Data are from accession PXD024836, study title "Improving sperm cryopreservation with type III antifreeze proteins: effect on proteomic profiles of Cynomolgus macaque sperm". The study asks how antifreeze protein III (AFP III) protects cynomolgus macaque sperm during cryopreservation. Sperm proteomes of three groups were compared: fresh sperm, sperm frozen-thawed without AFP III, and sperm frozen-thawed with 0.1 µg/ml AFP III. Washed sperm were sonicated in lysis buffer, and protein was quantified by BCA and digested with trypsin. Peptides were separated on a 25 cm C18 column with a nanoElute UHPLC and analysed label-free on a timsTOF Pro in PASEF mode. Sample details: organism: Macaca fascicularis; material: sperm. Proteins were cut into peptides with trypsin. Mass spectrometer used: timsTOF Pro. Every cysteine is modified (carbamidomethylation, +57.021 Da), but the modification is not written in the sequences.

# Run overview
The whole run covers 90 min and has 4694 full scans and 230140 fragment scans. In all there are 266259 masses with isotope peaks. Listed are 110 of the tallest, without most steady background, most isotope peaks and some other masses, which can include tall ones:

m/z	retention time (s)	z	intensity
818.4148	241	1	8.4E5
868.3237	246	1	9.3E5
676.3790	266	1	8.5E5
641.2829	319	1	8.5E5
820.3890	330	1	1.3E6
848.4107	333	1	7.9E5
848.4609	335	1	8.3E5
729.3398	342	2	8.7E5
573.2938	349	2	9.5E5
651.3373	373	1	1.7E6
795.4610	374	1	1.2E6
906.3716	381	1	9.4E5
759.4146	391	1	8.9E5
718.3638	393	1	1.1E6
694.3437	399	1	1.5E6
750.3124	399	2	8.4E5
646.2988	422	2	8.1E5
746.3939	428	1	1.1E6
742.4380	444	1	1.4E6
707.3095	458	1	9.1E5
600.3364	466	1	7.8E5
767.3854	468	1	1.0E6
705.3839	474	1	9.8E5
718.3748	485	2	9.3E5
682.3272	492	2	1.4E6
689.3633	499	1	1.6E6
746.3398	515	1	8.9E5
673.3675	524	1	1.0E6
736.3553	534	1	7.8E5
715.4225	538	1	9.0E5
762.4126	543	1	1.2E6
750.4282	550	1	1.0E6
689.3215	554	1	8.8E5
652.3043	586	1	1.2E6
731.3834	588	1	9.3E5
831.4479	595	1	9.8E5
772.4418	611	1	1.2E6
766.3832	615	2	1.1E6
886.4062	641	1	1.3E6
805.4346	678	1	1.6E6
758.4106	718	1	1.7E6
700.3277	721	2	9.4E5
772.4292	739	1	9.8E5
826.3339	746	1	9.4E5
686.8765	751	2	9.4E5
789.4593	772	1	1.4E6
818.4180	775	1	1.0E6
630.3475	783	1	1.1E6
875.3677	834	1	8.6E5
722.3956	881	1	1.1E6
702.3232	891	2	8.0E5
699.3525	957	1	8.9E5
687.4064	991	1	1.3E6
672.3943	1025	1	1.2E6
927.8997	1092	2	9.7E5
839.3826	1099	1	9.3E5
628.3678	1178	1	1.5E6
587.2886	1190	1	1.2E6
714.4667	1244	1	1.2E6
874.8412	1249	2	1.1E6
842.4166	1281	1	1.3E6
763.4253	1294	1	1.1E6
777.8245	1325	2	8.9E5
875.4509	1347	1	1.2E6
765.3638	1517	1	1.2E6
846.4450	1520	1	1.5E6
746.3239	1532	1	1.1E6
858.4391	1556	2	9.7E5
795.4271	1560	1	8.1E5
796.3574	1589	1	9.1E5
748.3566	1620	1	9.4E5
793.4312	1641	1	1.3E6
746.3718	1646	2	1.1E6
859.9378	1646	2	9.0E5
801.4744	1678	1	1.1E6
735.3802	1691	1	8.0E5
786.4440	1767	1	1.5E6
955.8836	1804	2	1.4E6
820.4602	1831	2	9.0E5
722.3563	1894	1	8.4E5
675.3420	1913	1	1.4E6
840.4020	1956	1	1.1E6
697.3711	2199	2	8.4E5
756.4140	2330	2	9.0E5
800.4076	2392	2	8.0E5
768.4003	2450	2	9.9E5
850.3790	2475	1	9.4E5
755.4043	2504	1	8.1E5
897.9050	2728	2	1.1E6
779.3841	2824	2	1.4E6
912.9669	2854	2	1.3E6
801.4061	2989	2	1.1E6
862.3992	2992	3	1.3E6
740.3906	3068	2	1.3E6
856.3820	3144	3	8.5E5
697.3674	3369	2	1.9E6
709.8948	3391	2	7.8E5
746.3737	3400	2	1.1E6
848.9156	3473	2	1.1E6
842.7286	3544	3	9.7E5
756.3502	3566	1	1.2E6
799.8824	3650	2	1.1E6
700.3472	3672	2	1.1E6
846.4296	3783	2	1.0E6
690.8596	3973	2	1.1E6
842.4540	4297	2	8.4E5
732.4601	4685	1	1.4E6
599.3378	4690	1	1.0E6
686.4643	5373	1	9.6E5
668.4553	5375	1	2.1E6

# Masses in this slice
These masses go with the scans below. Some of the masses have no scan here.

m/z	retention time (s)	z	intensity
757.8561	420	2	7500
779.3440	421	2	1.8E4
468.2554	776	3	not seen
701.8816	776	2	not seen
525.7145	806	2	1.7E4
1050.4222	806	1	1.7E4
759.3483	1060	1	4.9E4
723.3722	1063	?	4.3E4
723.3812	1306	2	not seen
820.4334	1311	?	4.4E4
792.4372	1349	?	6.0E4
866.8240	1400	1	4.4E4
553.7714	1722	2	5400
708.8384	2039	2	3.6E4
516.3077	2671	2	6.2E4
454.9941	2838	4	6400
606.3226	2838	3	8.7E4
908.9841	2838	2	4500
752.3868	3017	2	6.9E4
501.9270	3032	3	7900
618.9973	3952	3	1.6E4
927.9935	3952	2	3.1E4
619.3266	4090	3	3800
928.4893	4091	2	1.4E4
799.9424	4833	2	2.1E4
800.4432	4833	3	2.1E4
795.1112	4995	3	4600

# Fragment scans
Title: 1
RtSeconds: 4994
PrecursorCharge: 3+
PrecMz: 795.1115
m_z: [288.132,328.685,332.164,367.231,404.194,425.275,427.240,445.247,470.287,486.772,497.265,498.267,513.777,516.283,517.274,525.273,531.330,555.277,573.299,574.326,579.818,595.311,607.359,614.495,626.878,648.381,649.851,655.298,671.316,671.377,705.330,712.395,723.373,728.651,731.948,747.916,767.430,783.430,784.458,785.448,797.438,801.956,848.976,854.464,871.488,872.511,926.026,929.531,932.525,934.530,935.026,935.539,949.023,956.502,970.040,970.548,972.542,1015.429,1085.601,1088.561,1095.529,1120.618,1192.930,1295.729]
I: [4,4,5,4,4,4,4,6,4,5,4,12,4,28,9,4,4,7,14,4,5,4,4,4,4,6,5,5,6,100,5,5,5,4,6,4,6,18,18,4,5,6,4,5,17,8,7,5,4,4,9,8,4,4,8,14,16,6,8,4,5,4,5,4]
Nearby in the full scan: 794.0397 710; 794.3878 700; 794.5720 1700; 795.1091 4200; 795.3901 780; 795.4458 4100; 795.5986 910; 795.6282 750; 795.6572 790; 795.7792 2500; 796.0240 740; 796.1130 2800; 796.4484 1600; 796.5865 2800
ID: VMTIAPGLFGTPLLTSLPEK(+43.01)VR (40%) or anything else (60%)
Labelled peaks:
332.164	b3+
425.275	internal TPLL
427.240	b4-H2O+
445.247	b4+
486.772	y8++
497.265	internal PEK(+43.01)V
498.267	b5-H2O+
516.283	b5+
573.299	internal PGLFGT
574.326	y4+
595.311	b6-H2O+
648.381	y11++
671.377	y5+
767.430	y6-NH3+
783.430	b8+
784.458	y6+
848.976	y15-NH3++
854.464	y7-NH3+
871.488	y7+
926.026	y17-NH3++
934.530	y17++
970.040	y18++
970.548	y18++ M+1
972.542	y8+
1085.601	y9+
1088.561	b11+

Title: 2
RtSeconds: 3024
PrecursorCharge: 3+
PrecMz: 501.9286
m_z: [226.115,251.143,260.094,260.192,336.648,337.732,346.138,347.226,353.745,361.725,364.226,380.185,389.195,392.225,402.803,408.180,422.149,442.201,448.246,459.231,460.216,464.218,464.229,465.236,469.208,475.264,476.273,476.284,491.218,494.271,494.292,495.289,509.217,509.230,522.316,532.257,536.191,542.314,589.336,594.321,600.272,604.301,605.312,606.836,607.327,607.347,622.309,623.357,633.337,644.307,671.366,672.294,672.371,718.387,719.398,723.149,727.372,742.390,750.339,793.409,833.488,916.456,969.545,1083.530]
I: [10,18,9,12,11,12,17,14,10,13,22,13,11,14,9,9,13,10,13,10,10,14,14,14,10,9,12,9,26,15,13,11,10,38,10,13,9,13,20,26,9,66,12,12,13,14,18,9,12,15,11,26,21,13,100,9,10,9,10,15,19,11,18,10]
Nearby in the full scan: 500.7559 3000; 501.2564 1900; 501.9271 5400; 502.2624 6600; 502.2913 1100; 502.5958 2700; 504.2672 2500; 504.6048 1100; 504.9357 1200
ID: YEEIHLPQFSLK (99%)
Labelled peaks:
260.192	y2+
336.648	b5++
347.226	y3+
380.185	internal EIH
422.149	b3+
460.216	internal PQFS
476.273	y8-H2O++
476.284	y4-H2O+
494.292	y4+
509.230	internal EEIH
605.312	y5-NH3+
672.294	b5+
719.398	y6+
969.545	y8+

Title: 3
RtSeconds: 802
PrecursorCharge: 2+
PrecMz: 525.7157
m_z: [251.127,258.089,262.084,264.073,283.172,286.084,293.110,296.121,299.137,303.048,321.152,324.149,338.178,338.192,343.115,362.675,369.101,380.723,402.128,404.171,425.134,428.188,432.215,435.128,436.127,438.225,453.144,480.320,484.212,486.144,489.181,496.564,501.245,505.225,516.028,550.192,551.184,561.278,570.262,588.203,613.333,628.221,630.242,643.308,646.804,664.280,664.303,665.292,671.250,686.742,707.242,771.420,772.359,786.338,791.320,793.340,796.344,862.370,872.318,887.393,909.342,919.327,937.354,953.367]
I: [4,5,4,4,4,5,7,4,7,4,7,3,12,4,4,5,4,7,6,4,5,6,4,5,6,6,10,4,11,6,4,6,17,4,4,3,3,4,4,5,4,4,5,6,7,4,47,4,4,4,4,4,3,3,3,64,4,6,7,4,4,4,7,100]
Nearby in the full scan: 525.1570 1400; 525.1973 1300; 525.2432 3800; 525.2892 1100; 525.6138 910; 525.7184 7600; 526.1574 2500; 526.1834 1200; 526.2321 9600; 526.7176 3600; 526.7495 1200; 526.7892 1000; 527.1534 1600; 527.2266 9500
ID: PCEYYYR (98%)
Labelled peaks:
258.089	b2+
293.110	internal EY
321.152	y2-NH3+
338.178	y2+
484.212	y3-NH3+
501.245	y3+
550.192	b4+
664.303	y4+
793.340	y5+
953.367	y6+

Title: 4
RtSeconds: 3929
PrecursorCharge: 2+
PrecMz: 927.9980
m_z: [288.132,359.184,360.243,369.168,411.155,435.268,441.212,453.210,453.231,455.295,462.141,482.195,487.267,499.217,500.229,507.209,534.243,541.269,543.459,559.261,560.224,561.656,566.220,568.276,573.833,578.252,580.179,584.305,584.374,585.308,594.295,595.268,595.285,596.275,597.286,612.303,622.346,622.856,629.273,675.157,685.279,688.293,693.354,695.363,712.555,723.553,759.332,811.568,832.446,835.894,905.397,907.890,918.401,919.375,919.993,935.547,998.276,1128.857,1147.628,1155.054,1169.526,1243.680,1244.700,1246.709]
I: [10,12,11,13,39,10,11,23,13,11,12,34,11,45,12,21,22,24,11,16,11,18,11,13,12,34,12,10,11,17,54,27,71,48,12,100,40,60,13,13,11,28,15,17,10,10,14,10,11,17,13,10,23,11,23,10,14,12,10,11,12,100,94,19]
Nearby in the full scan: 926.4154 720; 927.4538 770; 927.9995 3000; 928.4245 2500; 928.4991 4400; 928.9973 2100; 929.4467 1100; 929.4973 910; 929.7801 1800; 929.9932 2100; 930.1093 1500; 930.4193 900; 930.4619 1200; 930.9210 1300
ID: AANNGALPPDLSYIVLAR (60%) or anything else (40%)
Labelled peaks:
411.155	b5-NH3+
482.195	b6-NH3+
499.217	b6+
573.833	y10++
584.305	a7+
594.295	b7-H2O+
595.285	b7-NH3+
612.303	b7+
622.346	y11++
1243.680	y11+

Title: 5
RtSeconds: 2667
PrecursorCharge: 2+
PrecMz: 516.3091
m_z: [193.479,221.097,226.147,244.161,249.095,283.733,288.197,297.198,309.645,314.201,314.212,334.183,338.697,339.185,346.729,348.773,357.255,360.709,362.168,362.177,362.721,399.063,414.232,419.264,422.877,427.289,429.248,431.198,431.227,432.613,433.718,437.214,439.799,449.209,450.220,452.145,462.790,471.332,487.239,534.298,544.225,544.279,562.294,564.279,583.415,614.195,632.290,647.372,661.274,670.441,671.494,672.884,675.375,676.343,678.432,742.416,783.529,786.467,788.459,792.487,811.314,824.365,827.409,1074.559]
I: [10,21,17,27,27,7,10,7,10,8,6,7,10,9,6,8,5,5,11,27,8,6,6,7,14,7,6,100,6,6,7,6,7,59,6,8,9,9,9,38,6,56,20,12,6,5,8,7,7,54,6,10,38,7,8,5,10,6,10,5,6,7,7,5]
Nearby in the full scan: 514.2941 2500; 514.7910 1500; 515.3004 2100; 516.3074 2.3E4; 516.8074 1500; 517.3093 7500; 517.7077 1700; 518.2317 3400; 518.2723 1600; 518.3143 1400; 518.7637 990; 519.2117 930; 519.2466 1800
ID: (-17.03)-QHISILLPK (99%)
Labelled peaks:
221.097	a2+
244.161	y2+
249.095	b2+
334.183	a3+
362.177	b3+
427.289	internal ISIL
431.198	b4-H2O+
449.209	b4+
534.298	a5+
544.279	b5-H2O+
562.294	b5+
583.415	y5+
670.441	y6+
675.375	b6+
783.529	y7+
788.459	b7+

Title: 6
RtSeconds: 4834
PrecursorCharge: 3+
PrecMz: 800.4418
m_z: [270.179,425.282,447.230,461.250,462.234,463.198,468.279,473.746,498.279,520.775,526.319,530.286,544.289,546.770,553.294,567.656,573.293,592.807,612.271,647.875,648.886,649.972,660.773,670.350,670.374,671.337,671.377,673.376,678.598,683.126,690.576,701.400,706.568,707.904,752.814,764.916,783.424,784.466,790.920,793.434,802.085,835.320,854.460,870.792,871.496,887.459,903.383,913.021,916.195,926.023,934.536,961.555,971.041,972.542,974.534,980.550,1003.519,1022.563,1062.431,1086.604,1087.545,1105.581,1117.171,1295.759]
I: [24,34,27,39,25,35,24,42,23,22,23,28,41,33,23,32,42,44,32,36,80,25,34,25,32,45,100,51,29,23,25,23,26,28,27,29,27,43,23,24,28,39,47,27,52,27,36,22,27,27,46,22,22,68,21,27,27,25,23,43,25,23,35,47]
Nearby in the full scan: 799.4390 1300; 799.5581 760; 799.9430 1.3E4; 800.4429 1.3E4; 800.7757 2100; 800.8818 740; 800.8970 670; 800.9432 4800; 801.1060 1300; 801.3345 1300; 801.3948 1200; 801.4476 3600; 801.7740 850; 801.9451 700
ID: VM(+15.99)TIAPGLFGTPLLTSLPEK(+43.01)VR (40%) or anything else (60%)
Labelled peaks:
461.250	b4+
468.279	b5-CH4SO+
671.377	y5+
784.466	y6+
854.460	y7-NH3+
871.496	y7+
926.023	y17-NH3++
934.536	y17++
961.555	y18-NH3++
972.542	y8+
1003.519	b10+
1295.759	y11+

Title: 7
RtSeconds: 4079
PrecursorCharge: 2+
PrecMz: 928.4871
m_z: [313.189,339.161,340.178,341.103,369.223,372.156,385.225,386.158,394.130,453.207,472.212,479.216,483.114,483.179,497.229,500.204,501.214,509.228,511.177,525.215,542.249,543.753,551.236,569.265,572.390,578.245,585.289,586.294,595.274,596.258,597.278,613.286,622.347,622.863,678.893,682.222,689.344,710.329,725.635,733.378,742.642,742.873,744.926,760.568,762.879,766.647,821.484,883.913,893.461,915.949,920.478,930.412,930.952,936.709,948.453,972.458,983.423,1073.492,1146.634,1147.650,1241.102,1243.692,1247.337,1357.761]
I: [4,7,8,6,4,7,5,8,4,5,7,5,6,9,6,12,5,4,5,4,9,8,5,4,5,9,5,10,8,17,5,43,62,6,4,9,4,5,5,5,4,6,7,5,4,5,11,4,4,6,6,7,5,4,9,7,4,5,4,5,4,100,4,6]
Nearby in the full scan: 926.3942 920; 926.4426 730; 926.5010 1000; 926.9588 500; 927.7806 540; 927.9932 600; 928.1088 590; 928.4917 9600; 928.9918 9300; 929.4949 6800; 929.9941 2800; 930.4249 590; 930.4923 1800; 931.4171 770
ID: AANN(+0.98)GALPPDLSYIVLAR (70%) or AAN(+0.98)NGALPPDLSYIVLAR (10%) or anything else (20%)
The peaks do not settle the modification site.
Labelled peaks (best match):
372.156	b4+
472.212	a6+
483.179	b6-NH3+
500.204	b6+
585.289	a7+
595.274	b7-H2O+
596.258	b7-NH3+
613.286	b7+
622.347	y11++
678.893	y12++
689.344	internal PDLSYI
710.329	b8+
821.484	y7+
1146.634	y10+
1243.692	y11+

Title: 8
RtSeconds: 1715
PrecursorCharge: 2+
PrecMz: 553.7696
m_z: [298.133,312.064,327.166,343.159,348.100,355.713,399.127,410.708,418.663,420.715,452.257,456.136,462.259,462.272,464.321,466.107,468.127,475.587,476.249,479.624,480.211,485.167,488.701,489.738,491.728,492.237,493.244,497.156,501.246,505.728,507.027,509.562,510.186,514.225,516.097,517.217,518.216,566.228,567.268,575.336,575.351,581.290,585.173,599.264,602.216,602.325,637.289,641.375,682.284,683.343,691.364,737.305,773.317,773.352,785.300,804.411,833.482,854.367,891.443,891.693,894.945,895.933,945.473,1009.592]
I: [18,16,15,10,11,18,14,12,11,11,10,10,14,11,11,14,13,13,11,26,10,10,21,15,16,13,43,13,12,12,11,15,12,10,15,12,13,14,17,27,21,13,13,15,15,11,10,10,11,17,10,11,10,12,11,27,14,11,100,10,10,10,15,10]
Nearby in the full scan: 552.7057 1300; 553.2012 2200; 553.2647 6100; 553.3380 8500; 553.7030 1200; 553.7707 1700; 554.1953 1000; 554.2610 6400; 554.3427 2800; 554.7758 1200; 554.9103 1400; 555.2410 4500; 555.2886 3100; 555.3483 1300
ID: SQSNDLSSLR (70%) or anything else (30%)
Labelled peaks:
462.272	y4+
501.246	y9-H2O++
575.351	y5+
804.411	y7+
891.443	y8+

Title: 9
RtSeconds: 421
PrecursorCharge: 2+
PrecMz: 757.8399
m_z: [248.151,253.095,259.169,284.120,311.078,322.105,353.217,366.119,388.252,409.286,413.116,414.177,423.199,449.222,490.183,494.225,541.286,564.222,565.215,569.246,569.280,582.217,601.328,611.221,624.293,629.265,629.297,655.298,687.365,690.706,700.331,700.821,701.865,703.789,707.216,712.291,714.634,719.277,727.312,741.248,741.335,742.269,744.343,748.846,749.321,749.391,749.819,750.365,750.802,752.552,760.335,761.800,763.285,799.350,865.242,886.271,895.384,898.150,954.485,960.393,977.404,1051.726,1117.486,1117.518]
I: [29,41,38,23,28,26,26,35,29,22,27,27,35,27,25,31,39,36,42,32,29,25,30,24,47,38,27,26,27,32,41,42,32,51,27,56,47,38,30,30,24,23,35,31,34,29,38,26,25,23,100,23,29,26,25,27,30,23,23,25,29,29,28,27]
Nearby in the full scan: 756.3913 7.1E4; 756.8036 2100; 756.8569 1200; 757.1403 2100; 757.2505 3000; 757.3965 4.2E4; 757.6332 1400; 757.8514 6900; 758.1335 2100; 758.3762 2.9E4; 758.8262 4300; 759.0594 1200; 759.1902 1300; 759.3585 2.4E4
ID: DHCNVDEKEIQK (90%)
Labelled peaks:
253.095	b2+
388.252	y3+
413.116	b3+
564.222	b9++
700.331	y11++
741.248	b6+
748.846	precursor-H2O++
749.321	precursor-NH3++
749.819	precursor-NH3++ M+1

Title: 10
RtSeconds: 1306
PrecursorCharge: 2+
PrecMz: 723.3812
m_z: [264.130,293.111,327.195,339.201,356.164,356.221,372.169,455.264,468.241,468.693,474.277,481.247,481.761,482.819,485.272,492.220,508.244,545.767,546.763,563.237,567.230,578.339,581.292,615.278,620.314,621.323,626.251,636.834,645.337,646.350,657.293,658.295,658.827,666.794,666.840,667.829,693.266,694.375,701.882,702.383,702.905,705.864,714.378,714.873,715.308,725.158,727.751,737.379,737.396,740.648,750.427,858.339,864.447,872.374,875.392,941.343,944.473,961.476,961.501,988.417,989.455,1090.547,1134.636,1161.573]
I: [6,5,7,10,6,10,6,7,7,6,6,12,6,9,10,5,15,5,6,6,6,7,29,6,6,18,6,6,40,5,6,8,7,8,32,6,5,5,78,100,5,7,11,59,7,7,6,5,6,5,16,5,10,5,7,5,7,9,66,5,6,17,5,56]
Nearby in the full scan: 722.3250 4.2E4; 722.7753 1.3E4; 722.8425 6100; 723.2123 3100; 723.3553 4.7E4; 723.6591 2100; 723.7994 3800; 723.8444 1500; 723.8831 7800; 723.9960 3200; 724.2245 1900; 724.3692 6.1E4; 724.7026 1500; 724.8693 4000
ID: IK(+43.01)AEPDKIEGFR (80%) or (+43.01)-IKAEPDKIEGFR (10%)
The peaks do not settle the modification site.
Labelled peaks (best match):
339.201	b3-NH3+
356.221	b3+
468.241	b4-NH3+
481.247	y8++
485.272	b4+
508.244	y4+
545.767	y9++
581.292	y10++
621.323	y5+
666.840	y11++
714.378	precursor-H2O++
714.873	precursor-NH3++
864.447	y7+
944.473	y8-NH3+
961.501	y8+
1090.547	y9+
1161.573	y10+

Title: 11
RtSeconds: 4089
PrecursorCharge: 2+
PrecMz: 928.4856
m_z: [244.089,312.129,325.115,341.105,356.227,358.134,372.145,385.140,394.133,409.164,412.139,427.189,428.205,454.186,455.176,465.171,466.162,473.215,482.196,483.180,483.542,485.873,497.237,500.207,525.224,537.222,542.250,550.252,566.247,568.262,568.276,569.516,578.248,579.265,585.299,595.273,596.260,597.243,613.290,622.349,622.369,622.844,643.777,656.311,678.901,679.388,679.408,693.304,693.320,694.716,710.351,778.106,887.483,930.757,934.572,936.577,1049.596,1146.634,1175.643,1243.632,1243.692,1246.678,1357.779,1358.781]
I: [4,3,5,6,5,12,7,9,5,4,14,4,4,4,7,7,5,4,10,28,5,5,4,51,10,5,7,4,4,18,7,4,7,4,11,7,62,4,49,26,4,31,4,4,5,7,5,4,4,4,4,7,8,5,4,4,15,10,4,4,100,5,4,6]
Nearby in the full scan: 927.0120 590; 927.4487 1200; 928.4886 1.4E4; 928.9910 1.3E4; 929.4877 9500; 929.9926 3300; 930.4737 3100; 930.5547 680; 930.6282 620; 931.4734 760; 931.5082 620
ID: AANN(+0.98)GALPPDLSYIVLAR (50%) or AAN(+0.98)NGALPPDLSYIVLAR (25%) or anything else (25%)
The peaks do not settle the modification site.
Labelled peaks (best match):
244.089	internal N(+0.98)GA
358.134	internal ANN(+0.98)G
372.145	b4+
412.139	b5-NH3+
482.196	b6-H2O+
483.180	b6-NH3+
500.207	b6+
585.299	a7+
595.273	b7-H2O+
596.260	b7-NH3+
613.290	b7+
622.349	y11++
678.901	y12++
679.408	y12++ M+1
693.320	b8-NH3+
710.351	b8+
934.572	y8+
1049.596	y9+
1146.634	y10+
1243.692	y11+

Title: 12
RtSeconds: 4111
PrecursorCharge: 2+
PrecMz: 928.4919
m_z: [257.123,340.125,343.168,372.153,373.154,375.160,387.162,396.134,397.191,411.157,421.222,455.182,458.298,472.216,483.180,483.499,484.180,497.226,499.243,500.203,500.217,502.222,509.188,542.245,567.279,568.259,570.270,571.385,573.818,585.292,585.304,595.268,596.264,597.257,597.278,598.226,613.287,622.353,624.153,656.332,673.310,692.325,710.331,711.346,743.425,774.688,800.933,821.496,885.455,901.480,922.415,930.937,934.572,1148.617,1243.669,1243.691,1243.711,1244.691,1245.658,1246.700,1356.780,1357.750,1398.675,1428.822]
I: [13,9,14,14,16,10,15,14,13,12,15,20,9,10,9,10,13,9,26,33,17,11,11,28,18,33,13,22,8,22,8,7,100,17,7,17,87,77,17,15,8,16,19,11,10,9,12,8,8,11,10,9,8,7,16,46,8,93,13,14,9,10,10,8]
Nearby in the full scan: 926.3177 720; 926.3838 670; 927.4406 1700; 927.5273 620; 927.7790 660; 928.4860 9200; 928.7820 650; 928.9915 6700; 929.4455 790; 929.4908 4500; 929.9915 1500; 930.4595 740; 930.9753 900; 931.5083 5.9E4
ID: AANN(+0.98)GALPPDLSYIVLAR (95%)
Labelled peaks:
257.123	b3+
372.153	b4+
411.157	b5-H2O+
458.298	y4+
472.216	a6+
483.180	b6-NH3+
500.217	b6+
571.385	y5+
573.818	y10++
585.292	a7+
596.264	b7-NH3+
613.287	b7+
622.353	y11++
692.325	b8-H2O+
710.331	b8+
821.496	y7+
922.415	b10+
934.572	y8+
1243.711	y11+
1356.780	y12+
1398.675	b14+

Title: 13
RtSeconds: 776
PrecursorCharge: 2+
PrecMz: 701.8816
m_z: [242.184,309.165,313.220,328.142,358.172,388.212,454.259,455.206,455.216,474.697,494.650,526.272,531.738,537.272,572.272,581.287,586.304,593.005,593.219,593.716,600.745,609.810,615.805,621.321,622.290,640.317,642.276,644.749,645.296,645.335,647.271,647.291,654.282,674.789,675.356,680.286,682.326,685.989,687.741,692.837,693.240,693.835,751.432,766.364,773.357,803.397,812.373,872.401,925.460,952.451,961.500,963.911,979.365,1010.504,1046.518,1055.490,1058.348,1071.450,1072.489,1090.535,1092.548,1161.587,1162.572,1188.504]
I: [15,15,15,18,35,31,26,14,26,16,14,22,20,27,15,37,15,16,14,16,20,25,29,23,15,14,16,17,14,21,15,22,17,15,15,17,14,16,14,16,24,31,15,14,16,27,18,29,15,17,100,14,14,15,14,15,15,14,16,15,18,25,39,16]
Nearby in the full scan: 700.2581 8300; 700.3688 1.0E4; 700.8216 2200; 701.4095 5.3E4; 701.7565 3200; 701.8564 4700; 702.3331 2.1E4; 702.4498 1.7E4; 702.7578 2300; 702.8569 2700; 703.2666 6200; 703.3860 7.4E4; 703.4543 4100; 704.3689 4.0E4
ID: IKAEPDKIEGFR (90%)
Labelled peaks:
242.184	b2+
313.220	b3+
537.272	y9-NH3++
581.287	y10++
621.321	y5+
645.335	y11++
961.500	y8+
1090.535	y9+
1161.587	y10+

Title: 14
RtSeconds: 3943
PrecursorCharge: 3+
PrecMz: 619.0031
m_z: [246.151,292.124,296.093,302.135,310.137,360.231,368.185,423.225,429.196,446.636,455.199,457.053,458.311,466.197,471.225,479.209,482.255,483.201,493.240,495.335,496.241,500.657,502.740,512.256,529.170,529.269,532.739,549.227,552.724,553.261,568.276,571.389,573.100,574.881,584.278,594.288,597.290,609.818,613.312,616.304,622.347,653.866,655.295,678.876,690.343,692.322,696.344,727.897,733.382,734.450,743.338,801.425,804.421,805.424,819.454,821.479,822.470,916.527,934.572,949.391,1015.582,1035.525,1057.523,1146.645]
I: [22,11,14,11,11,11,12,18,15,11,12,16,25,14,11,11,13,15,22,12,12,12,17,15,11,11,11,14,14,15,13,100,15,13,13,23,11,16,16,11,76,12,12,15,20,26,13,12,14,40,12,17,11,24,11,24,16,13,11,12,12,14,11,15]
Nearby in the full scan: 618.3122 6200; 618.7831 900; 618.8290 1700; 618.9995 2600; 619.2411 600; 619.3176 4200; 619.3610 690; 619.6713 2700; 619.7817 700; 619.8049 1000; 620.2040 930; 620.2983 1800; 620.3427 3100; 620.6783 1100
Against scan 12, this peptide measures about 0.98 Da lighter. Shared peaks include scan 12's y5+, y7+, y8+ and y11++.
ID: AANNGALPPDLSYIVLAR (90%)
Labelled peaks:
246.151	y2+
310.137	internal PPD
458.311	y4+
479.209	internal DLSY
571.389	y5+
594.288	b7-H2O+
622.347	y11++
692.322	b8-NH3+
734.450	y6+
821.479	y7+
934.572	y8+
1146.645	y10+

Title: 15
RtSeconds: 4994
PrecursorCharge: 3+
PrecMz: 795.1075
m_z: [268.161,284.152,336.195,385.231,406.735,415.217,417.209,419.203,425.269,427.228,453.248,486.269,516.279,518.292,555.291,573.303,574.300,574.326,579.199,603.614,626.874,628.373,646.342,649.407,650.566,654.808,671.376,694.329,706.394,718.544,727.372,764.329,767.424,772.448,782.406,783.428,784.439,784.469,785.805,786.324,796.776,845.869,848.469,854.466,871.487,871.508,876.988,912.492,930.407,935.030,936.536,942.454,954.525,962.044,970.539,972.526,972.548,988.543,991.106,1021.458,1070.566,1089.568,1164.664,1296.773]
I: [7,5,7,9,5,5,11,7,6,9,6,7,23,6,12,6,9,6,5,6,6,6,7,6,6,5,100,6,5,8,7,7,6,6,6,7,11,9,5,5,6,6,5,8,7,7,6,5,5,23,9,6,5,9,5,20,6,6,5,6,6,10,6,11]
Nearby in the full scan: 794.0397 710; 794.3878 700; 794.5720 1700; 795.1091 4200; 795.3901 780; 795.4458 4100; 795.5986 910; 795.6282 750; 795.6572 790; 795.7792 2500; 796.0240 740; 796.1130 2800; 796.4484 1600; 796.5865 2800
ID: VMTIAPGLFGTPLLTSLPEK(+43.01)VR (40%) or anything else (60%)
Labelled peaks:
336.195	y5++
516.279	b5+
573.303	internal PGLFGT
574.326	y4+
671.376	y5+
783.428	b8+
784.469	y6+
854.466	y7-NH3+
871.508	y7+
876.988	y16-H2O++
912.492	b9-H2O+
954.525	y8-H2O+
972.548	y8+
1070.566	b11-H2O+

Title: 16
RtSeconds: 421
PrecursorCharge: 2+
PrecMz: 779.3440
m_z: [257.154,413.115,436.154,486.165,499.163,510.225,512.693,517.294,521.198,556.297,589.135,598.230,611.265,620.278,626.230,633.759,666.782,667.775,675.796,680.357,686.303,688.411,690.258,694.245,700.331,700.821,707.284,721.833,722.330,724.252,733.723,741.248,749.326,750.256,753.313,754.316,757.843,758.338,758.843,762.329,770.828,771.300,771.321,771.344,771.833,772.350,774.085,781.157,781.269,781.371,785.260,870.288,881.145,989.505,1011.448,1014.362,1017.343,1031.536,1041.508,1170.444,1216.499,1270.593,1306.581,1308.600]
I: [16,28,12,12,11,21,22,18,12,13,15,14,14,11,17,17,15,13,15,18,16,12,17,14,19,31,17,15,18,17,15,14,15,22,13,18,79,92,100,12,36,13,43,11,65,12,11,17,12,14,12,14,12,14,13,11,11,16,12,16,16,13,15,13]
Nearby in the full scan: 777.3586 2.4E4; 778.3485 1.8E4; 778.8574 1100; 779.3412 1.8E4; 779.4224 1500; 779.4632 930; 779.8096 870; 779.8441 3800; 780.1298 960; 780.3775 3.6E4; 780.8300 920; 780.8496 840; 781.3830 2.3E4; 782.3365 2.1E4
Against scan 9, the neutral mass is about 43.01 Da heavier. Recurring here: that scan's b3+ and b6+. Moved by the same mass, divided by the ion's charge: that scan's y11++ to 721.833.
ID: DHCNVDEK(+43.01)EIQK (90%)
Labelled peaks:
413.115	b3+
512.693	b8-NH3++
517.294	y4+
521.198	b8++
626.230	b5+
633.759	b10-NH3++
688.411	y5+
721.833	y11++
722.330	y11++ M+1
741.248	b6+
770.828	precursor-NH3++
870.288	b7+
1031.536	y8+
1170.444	b9+

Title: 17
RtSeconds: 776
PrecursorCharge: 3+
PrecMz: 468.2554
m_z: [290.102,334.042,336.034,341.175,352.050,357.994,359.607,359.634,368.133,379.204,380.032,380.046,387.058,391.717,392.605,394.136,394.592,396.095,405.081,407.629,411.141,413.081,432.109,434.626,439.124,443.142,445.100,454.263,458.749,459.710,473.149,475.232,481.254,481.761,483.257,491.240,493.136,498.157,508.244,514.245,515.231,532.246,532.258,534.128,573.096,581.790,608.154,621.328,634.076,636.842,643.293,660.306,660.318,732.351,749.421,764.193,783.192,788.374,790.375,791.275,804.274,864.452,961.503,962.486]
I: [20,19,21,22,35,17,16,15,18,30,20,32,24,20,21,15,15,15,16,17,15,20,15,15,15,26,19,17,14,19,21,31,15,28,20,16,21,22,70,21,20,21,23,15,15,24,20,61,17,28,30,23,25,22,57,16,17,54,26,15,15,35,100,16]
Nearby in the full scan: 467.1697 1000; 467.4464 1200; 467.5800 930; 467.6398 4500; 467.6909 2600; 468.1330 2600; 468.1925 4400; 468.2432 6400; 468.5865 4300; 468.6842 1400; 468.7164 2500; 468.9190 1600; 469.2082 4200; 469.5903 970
ID: IKAEPDKIEGFR (99%)
Labelled peaks:
379.204	y3+
391.717	b7++
454.263	internal PDKI
481.254	y8++
508.244	y4+
621.328	y5+
749.421	y6+
864.452	y7+
961.503	y8+

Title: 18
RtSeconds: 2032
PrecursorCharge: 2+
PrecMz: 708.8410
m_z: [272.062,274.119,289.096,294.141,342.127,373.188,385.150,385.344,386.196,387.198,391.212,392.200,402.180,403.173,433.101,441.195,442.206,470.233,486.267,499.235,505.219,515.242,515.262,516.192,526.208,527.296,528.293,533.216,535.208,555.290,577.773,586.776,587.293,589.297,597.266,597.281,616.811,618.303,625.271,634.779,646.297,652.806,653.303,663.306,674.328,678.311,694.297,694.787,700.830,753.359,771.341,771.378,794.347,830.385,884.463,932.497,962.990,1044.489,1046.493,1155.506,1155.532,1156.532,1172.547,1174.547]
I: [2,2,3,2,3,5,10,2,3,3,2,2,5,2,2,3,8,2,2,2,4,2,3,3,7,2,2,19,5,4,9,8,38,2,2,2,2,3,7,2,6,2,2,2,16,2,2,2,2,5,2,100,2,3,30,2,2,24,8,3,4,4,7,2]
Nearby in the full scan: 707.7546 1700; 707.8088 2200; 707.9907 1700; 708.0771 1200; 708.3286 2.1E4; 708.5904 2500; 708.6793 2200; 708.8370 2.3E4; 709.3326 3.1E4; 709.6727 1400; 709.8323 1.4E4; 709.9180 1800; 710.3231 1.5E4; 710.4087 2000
ID: LMQCLPSPEDVK (99%)
Labelled peaks:
274.119	internal CL
342.127	internal PED
373.188	b3+
386.196	y7++
441.195	internal PEDV
505.219	a4+
516.192	b4-NH3+
526.208	internal PSPED
533.216	b4+
577.773	y10-H2O++
586.776	y10++
587.293	y5+
618.303	a5+
625.271	internal PSPEDV
646.297	b5+
674.328	y6+
753.359	y7-H2O+
771.378	y7+
830.385	b7+
884.463	y8+
1044.489	y9+
1155.532	y10-NH3+
1156.532	y10-NH3+ M+1
1172.547	y10+

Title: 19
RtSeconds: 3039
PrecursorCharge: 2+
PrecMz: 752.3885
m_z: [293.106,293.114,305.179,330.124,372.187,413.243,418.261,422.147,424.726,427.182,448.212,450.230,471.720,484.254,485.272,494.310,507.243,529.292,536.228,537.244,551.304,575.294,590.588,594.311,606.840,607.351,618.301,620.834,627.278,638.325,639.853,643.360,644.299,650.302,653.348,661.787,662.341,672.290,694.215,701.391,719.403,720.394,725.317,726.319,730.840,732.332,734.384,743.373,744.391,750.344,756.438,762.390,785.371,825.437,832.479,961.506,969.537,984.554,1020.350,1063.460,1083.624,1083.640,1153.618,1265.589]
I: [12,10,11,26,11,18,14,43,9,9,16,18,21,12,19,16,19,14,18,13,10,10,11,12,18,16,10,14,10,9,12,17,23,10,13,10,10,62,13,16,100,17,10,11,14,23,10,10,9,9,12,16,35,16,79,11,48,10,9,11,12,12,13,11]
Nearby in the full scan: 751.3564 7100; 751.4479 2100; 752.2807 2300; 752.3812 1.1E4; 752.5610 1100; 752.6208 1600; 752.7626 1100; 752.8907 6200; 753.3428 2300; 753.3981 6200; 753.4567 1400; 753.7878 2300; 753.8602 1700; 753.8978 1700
Same neutral mass as scan 2, in a different charge state and at about the same time. Shared peaks include scan 2's b3+, b5+, y6+ and y8+.
ID: YEEIHLPQFSLK (90%)
Labelled peaks:
293.106	b2+
422.147	b3+
485.272	y8++
644.299	a5+
662.341	y11-NH3++
672.290	b5+
701.391	y6-H2O+
719.403	y6+
743.373	precursor-H2O++
785.371	b6+
832.479	y7+
969.537	y8+

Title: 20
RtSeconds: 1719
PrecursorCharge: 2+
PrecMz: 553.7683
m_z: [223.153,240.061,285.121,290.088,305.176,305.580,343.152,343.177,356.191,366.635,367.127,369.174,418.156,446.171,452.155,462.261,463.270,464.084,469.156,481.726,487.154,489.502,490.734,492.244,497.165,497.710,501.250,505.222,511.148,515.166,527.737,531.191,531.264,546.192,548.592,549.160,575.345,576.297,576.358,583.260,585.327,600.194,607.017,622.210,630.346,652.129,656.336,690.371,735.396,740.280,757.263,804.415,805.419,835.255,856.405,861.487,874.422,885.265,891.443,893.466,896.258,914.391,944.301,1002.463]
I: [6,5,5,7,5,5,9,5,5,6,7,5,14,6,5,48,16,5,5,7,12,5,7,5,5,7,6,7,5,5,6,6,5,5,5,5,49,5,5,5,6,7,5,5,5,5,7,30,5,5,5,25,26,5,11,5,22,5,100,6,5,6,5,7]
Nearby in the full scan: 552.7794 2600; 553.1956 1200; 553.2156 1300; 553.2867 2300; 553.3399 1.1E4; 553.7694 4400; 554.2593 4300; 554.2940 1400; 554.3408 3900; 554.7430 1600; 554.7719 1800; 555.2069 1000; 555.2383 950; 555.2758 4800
ID: SQSNDLSSLR (99%)
Labelled peaks:
462.261	y4+
501.250	y9-H2O++
515.166	b5-NH3+
575.345	y5+
690.371	y6+
804.415	y7+
805.419	y7+ M+1
874.422	y8-NH3+
891.443	y8+

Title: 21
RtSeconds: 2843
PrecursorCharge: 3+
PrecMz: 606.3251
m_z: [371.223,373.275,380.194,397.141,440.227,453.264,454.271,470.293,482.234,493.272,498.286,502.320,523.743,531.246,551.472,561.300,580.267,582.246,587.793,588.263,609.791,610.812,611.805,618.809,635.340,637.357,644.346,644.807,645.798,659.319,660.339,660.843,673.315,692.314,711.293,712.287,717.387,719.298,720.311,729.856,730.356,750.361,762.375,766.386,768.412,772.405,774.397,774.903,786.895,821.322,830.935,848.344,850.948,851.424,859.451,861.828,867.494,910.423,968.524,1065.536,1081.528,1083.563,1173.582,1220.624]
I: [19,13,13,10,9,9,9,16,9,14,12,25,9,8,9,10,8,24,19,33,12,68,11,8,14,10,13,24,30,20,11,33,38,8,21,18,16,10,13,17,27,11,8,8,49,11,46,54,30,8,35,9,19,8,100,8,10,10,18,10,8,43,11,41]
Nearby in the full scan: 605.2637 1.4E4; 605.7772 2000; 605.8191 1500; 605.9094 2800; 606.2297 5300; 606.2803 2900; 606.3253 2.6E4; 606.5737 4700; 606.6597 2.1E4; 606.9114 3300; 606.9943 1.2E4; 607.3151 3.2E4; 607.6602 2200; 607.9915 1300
ID: VGIDLVHDTVEHELIK (99%)
Labelled peaks:
373.275	y3+
470.293	a5+
493.272	internal HELI
498.286	b5+
502.320	y4+
610.812	y10++
660.339	y11++
768.412	y6+
774.397	y13++
774.903	y13++ M+1
830.935	y14++
850.948	y15-NH3++
859.451	y15++
867.494	y7+
968.524	y8+
1065.536	y9-H2O+
1083.563	y9+
1220.624	y10+

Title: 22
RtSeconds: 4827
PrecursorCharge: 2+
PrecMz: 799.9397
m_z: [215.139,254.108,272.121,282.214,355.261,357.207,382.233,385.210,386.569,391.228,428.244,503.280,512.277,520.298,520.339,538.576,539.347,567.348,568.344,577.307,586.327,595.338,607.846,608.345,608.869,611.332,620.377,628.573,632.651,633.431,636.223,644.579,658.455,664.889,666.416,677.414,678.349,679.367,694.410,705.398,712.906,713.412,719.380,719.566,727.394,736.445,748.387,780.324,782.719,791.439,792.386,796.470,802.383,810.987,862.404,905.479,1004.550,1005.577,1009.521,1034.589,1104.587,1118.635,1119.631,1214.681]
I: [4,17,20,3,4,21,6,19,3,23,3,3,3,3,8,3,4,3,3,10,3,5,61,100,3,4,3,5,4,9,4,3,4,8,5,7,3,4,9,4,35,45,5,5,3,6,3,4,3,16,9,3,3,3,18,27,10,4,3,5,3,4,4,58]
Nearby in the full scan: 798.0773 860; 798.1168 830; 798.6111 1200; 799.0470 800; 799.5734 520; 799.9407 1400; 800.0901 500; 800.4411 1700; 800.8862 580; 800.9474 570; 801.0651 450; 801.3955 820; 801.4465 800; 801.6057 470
ID: SSPLPLVLNTWPFK (99%)
Labelled peaks:
254.108	b3-H2O+
272.121	b3+
357.207	a4+
385.210	b4+
391.228	y3+
428.244	internal VLNT
567.348	a6+
577.307	y4+
595.338	b6+
607.846	y10++
633.431	internal PLPLVL
666.416	a7+
678.349	y5+
694.410	b7+
712.906	y12++
713.412	y12++ M+1
791.439	precursor-NH3++
792.386	y6+
905.479	y7+
1004.550	y8+
1214.681	y10+

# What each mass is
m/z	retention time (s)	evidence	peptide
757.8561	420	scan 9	DHCNVDEKEIQK
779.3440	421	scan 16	DHCNVDEK(+43.01)EIQK
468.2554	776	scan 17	IKAEPDKIEGFR
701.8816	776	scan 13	IKAEPDKIEGFR
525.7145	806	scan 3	PCEYYYR
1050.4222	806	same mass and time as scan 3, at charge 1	PCEYYYR
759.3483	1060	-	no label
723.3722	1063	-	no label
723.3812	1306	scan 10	IK(+43.01)AEPDKIEGFR (site uncertain)
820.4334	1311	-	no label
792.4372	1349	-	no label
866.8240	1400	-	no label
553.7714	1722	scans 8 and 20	SQSNDLSSLR
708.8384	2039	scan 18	LMQCLPSPEDVK
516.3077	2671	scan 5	(-17.03)-QHISILLPK
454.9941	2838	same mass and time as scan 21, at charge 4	VGIDLVHDTVEHELIK
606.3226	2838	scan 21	VGIDLVHDTVEHELIK
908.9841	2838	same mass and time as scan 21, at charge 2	VGIDLVHDTVEHELIK
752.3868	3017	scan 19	YEEIHLPQFSLK
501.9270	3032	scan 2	YEEIHLPQFSLK
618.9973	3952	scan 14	AANNGALPPDLSYIVLAR
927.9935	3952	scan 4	AANNGALPPDLSYIVLAR (uncertain)
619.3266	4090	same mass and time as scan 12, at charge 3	AANN(+0.98)GALPPDLSYIVLAR
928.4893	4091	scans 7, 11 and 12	AANN(+0.98)GALPPDLSYIVLAR
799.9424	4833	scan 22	SSPLPLVLNTWPFK
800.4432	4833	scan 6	VM(+15.99)TIAPGLFGTPLLTSLPEK(+43.01)VR (only a guess)
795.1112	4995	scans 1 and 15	VMTIAPGLFGTPLLTSLPEK(+43.01)VR (only a guess)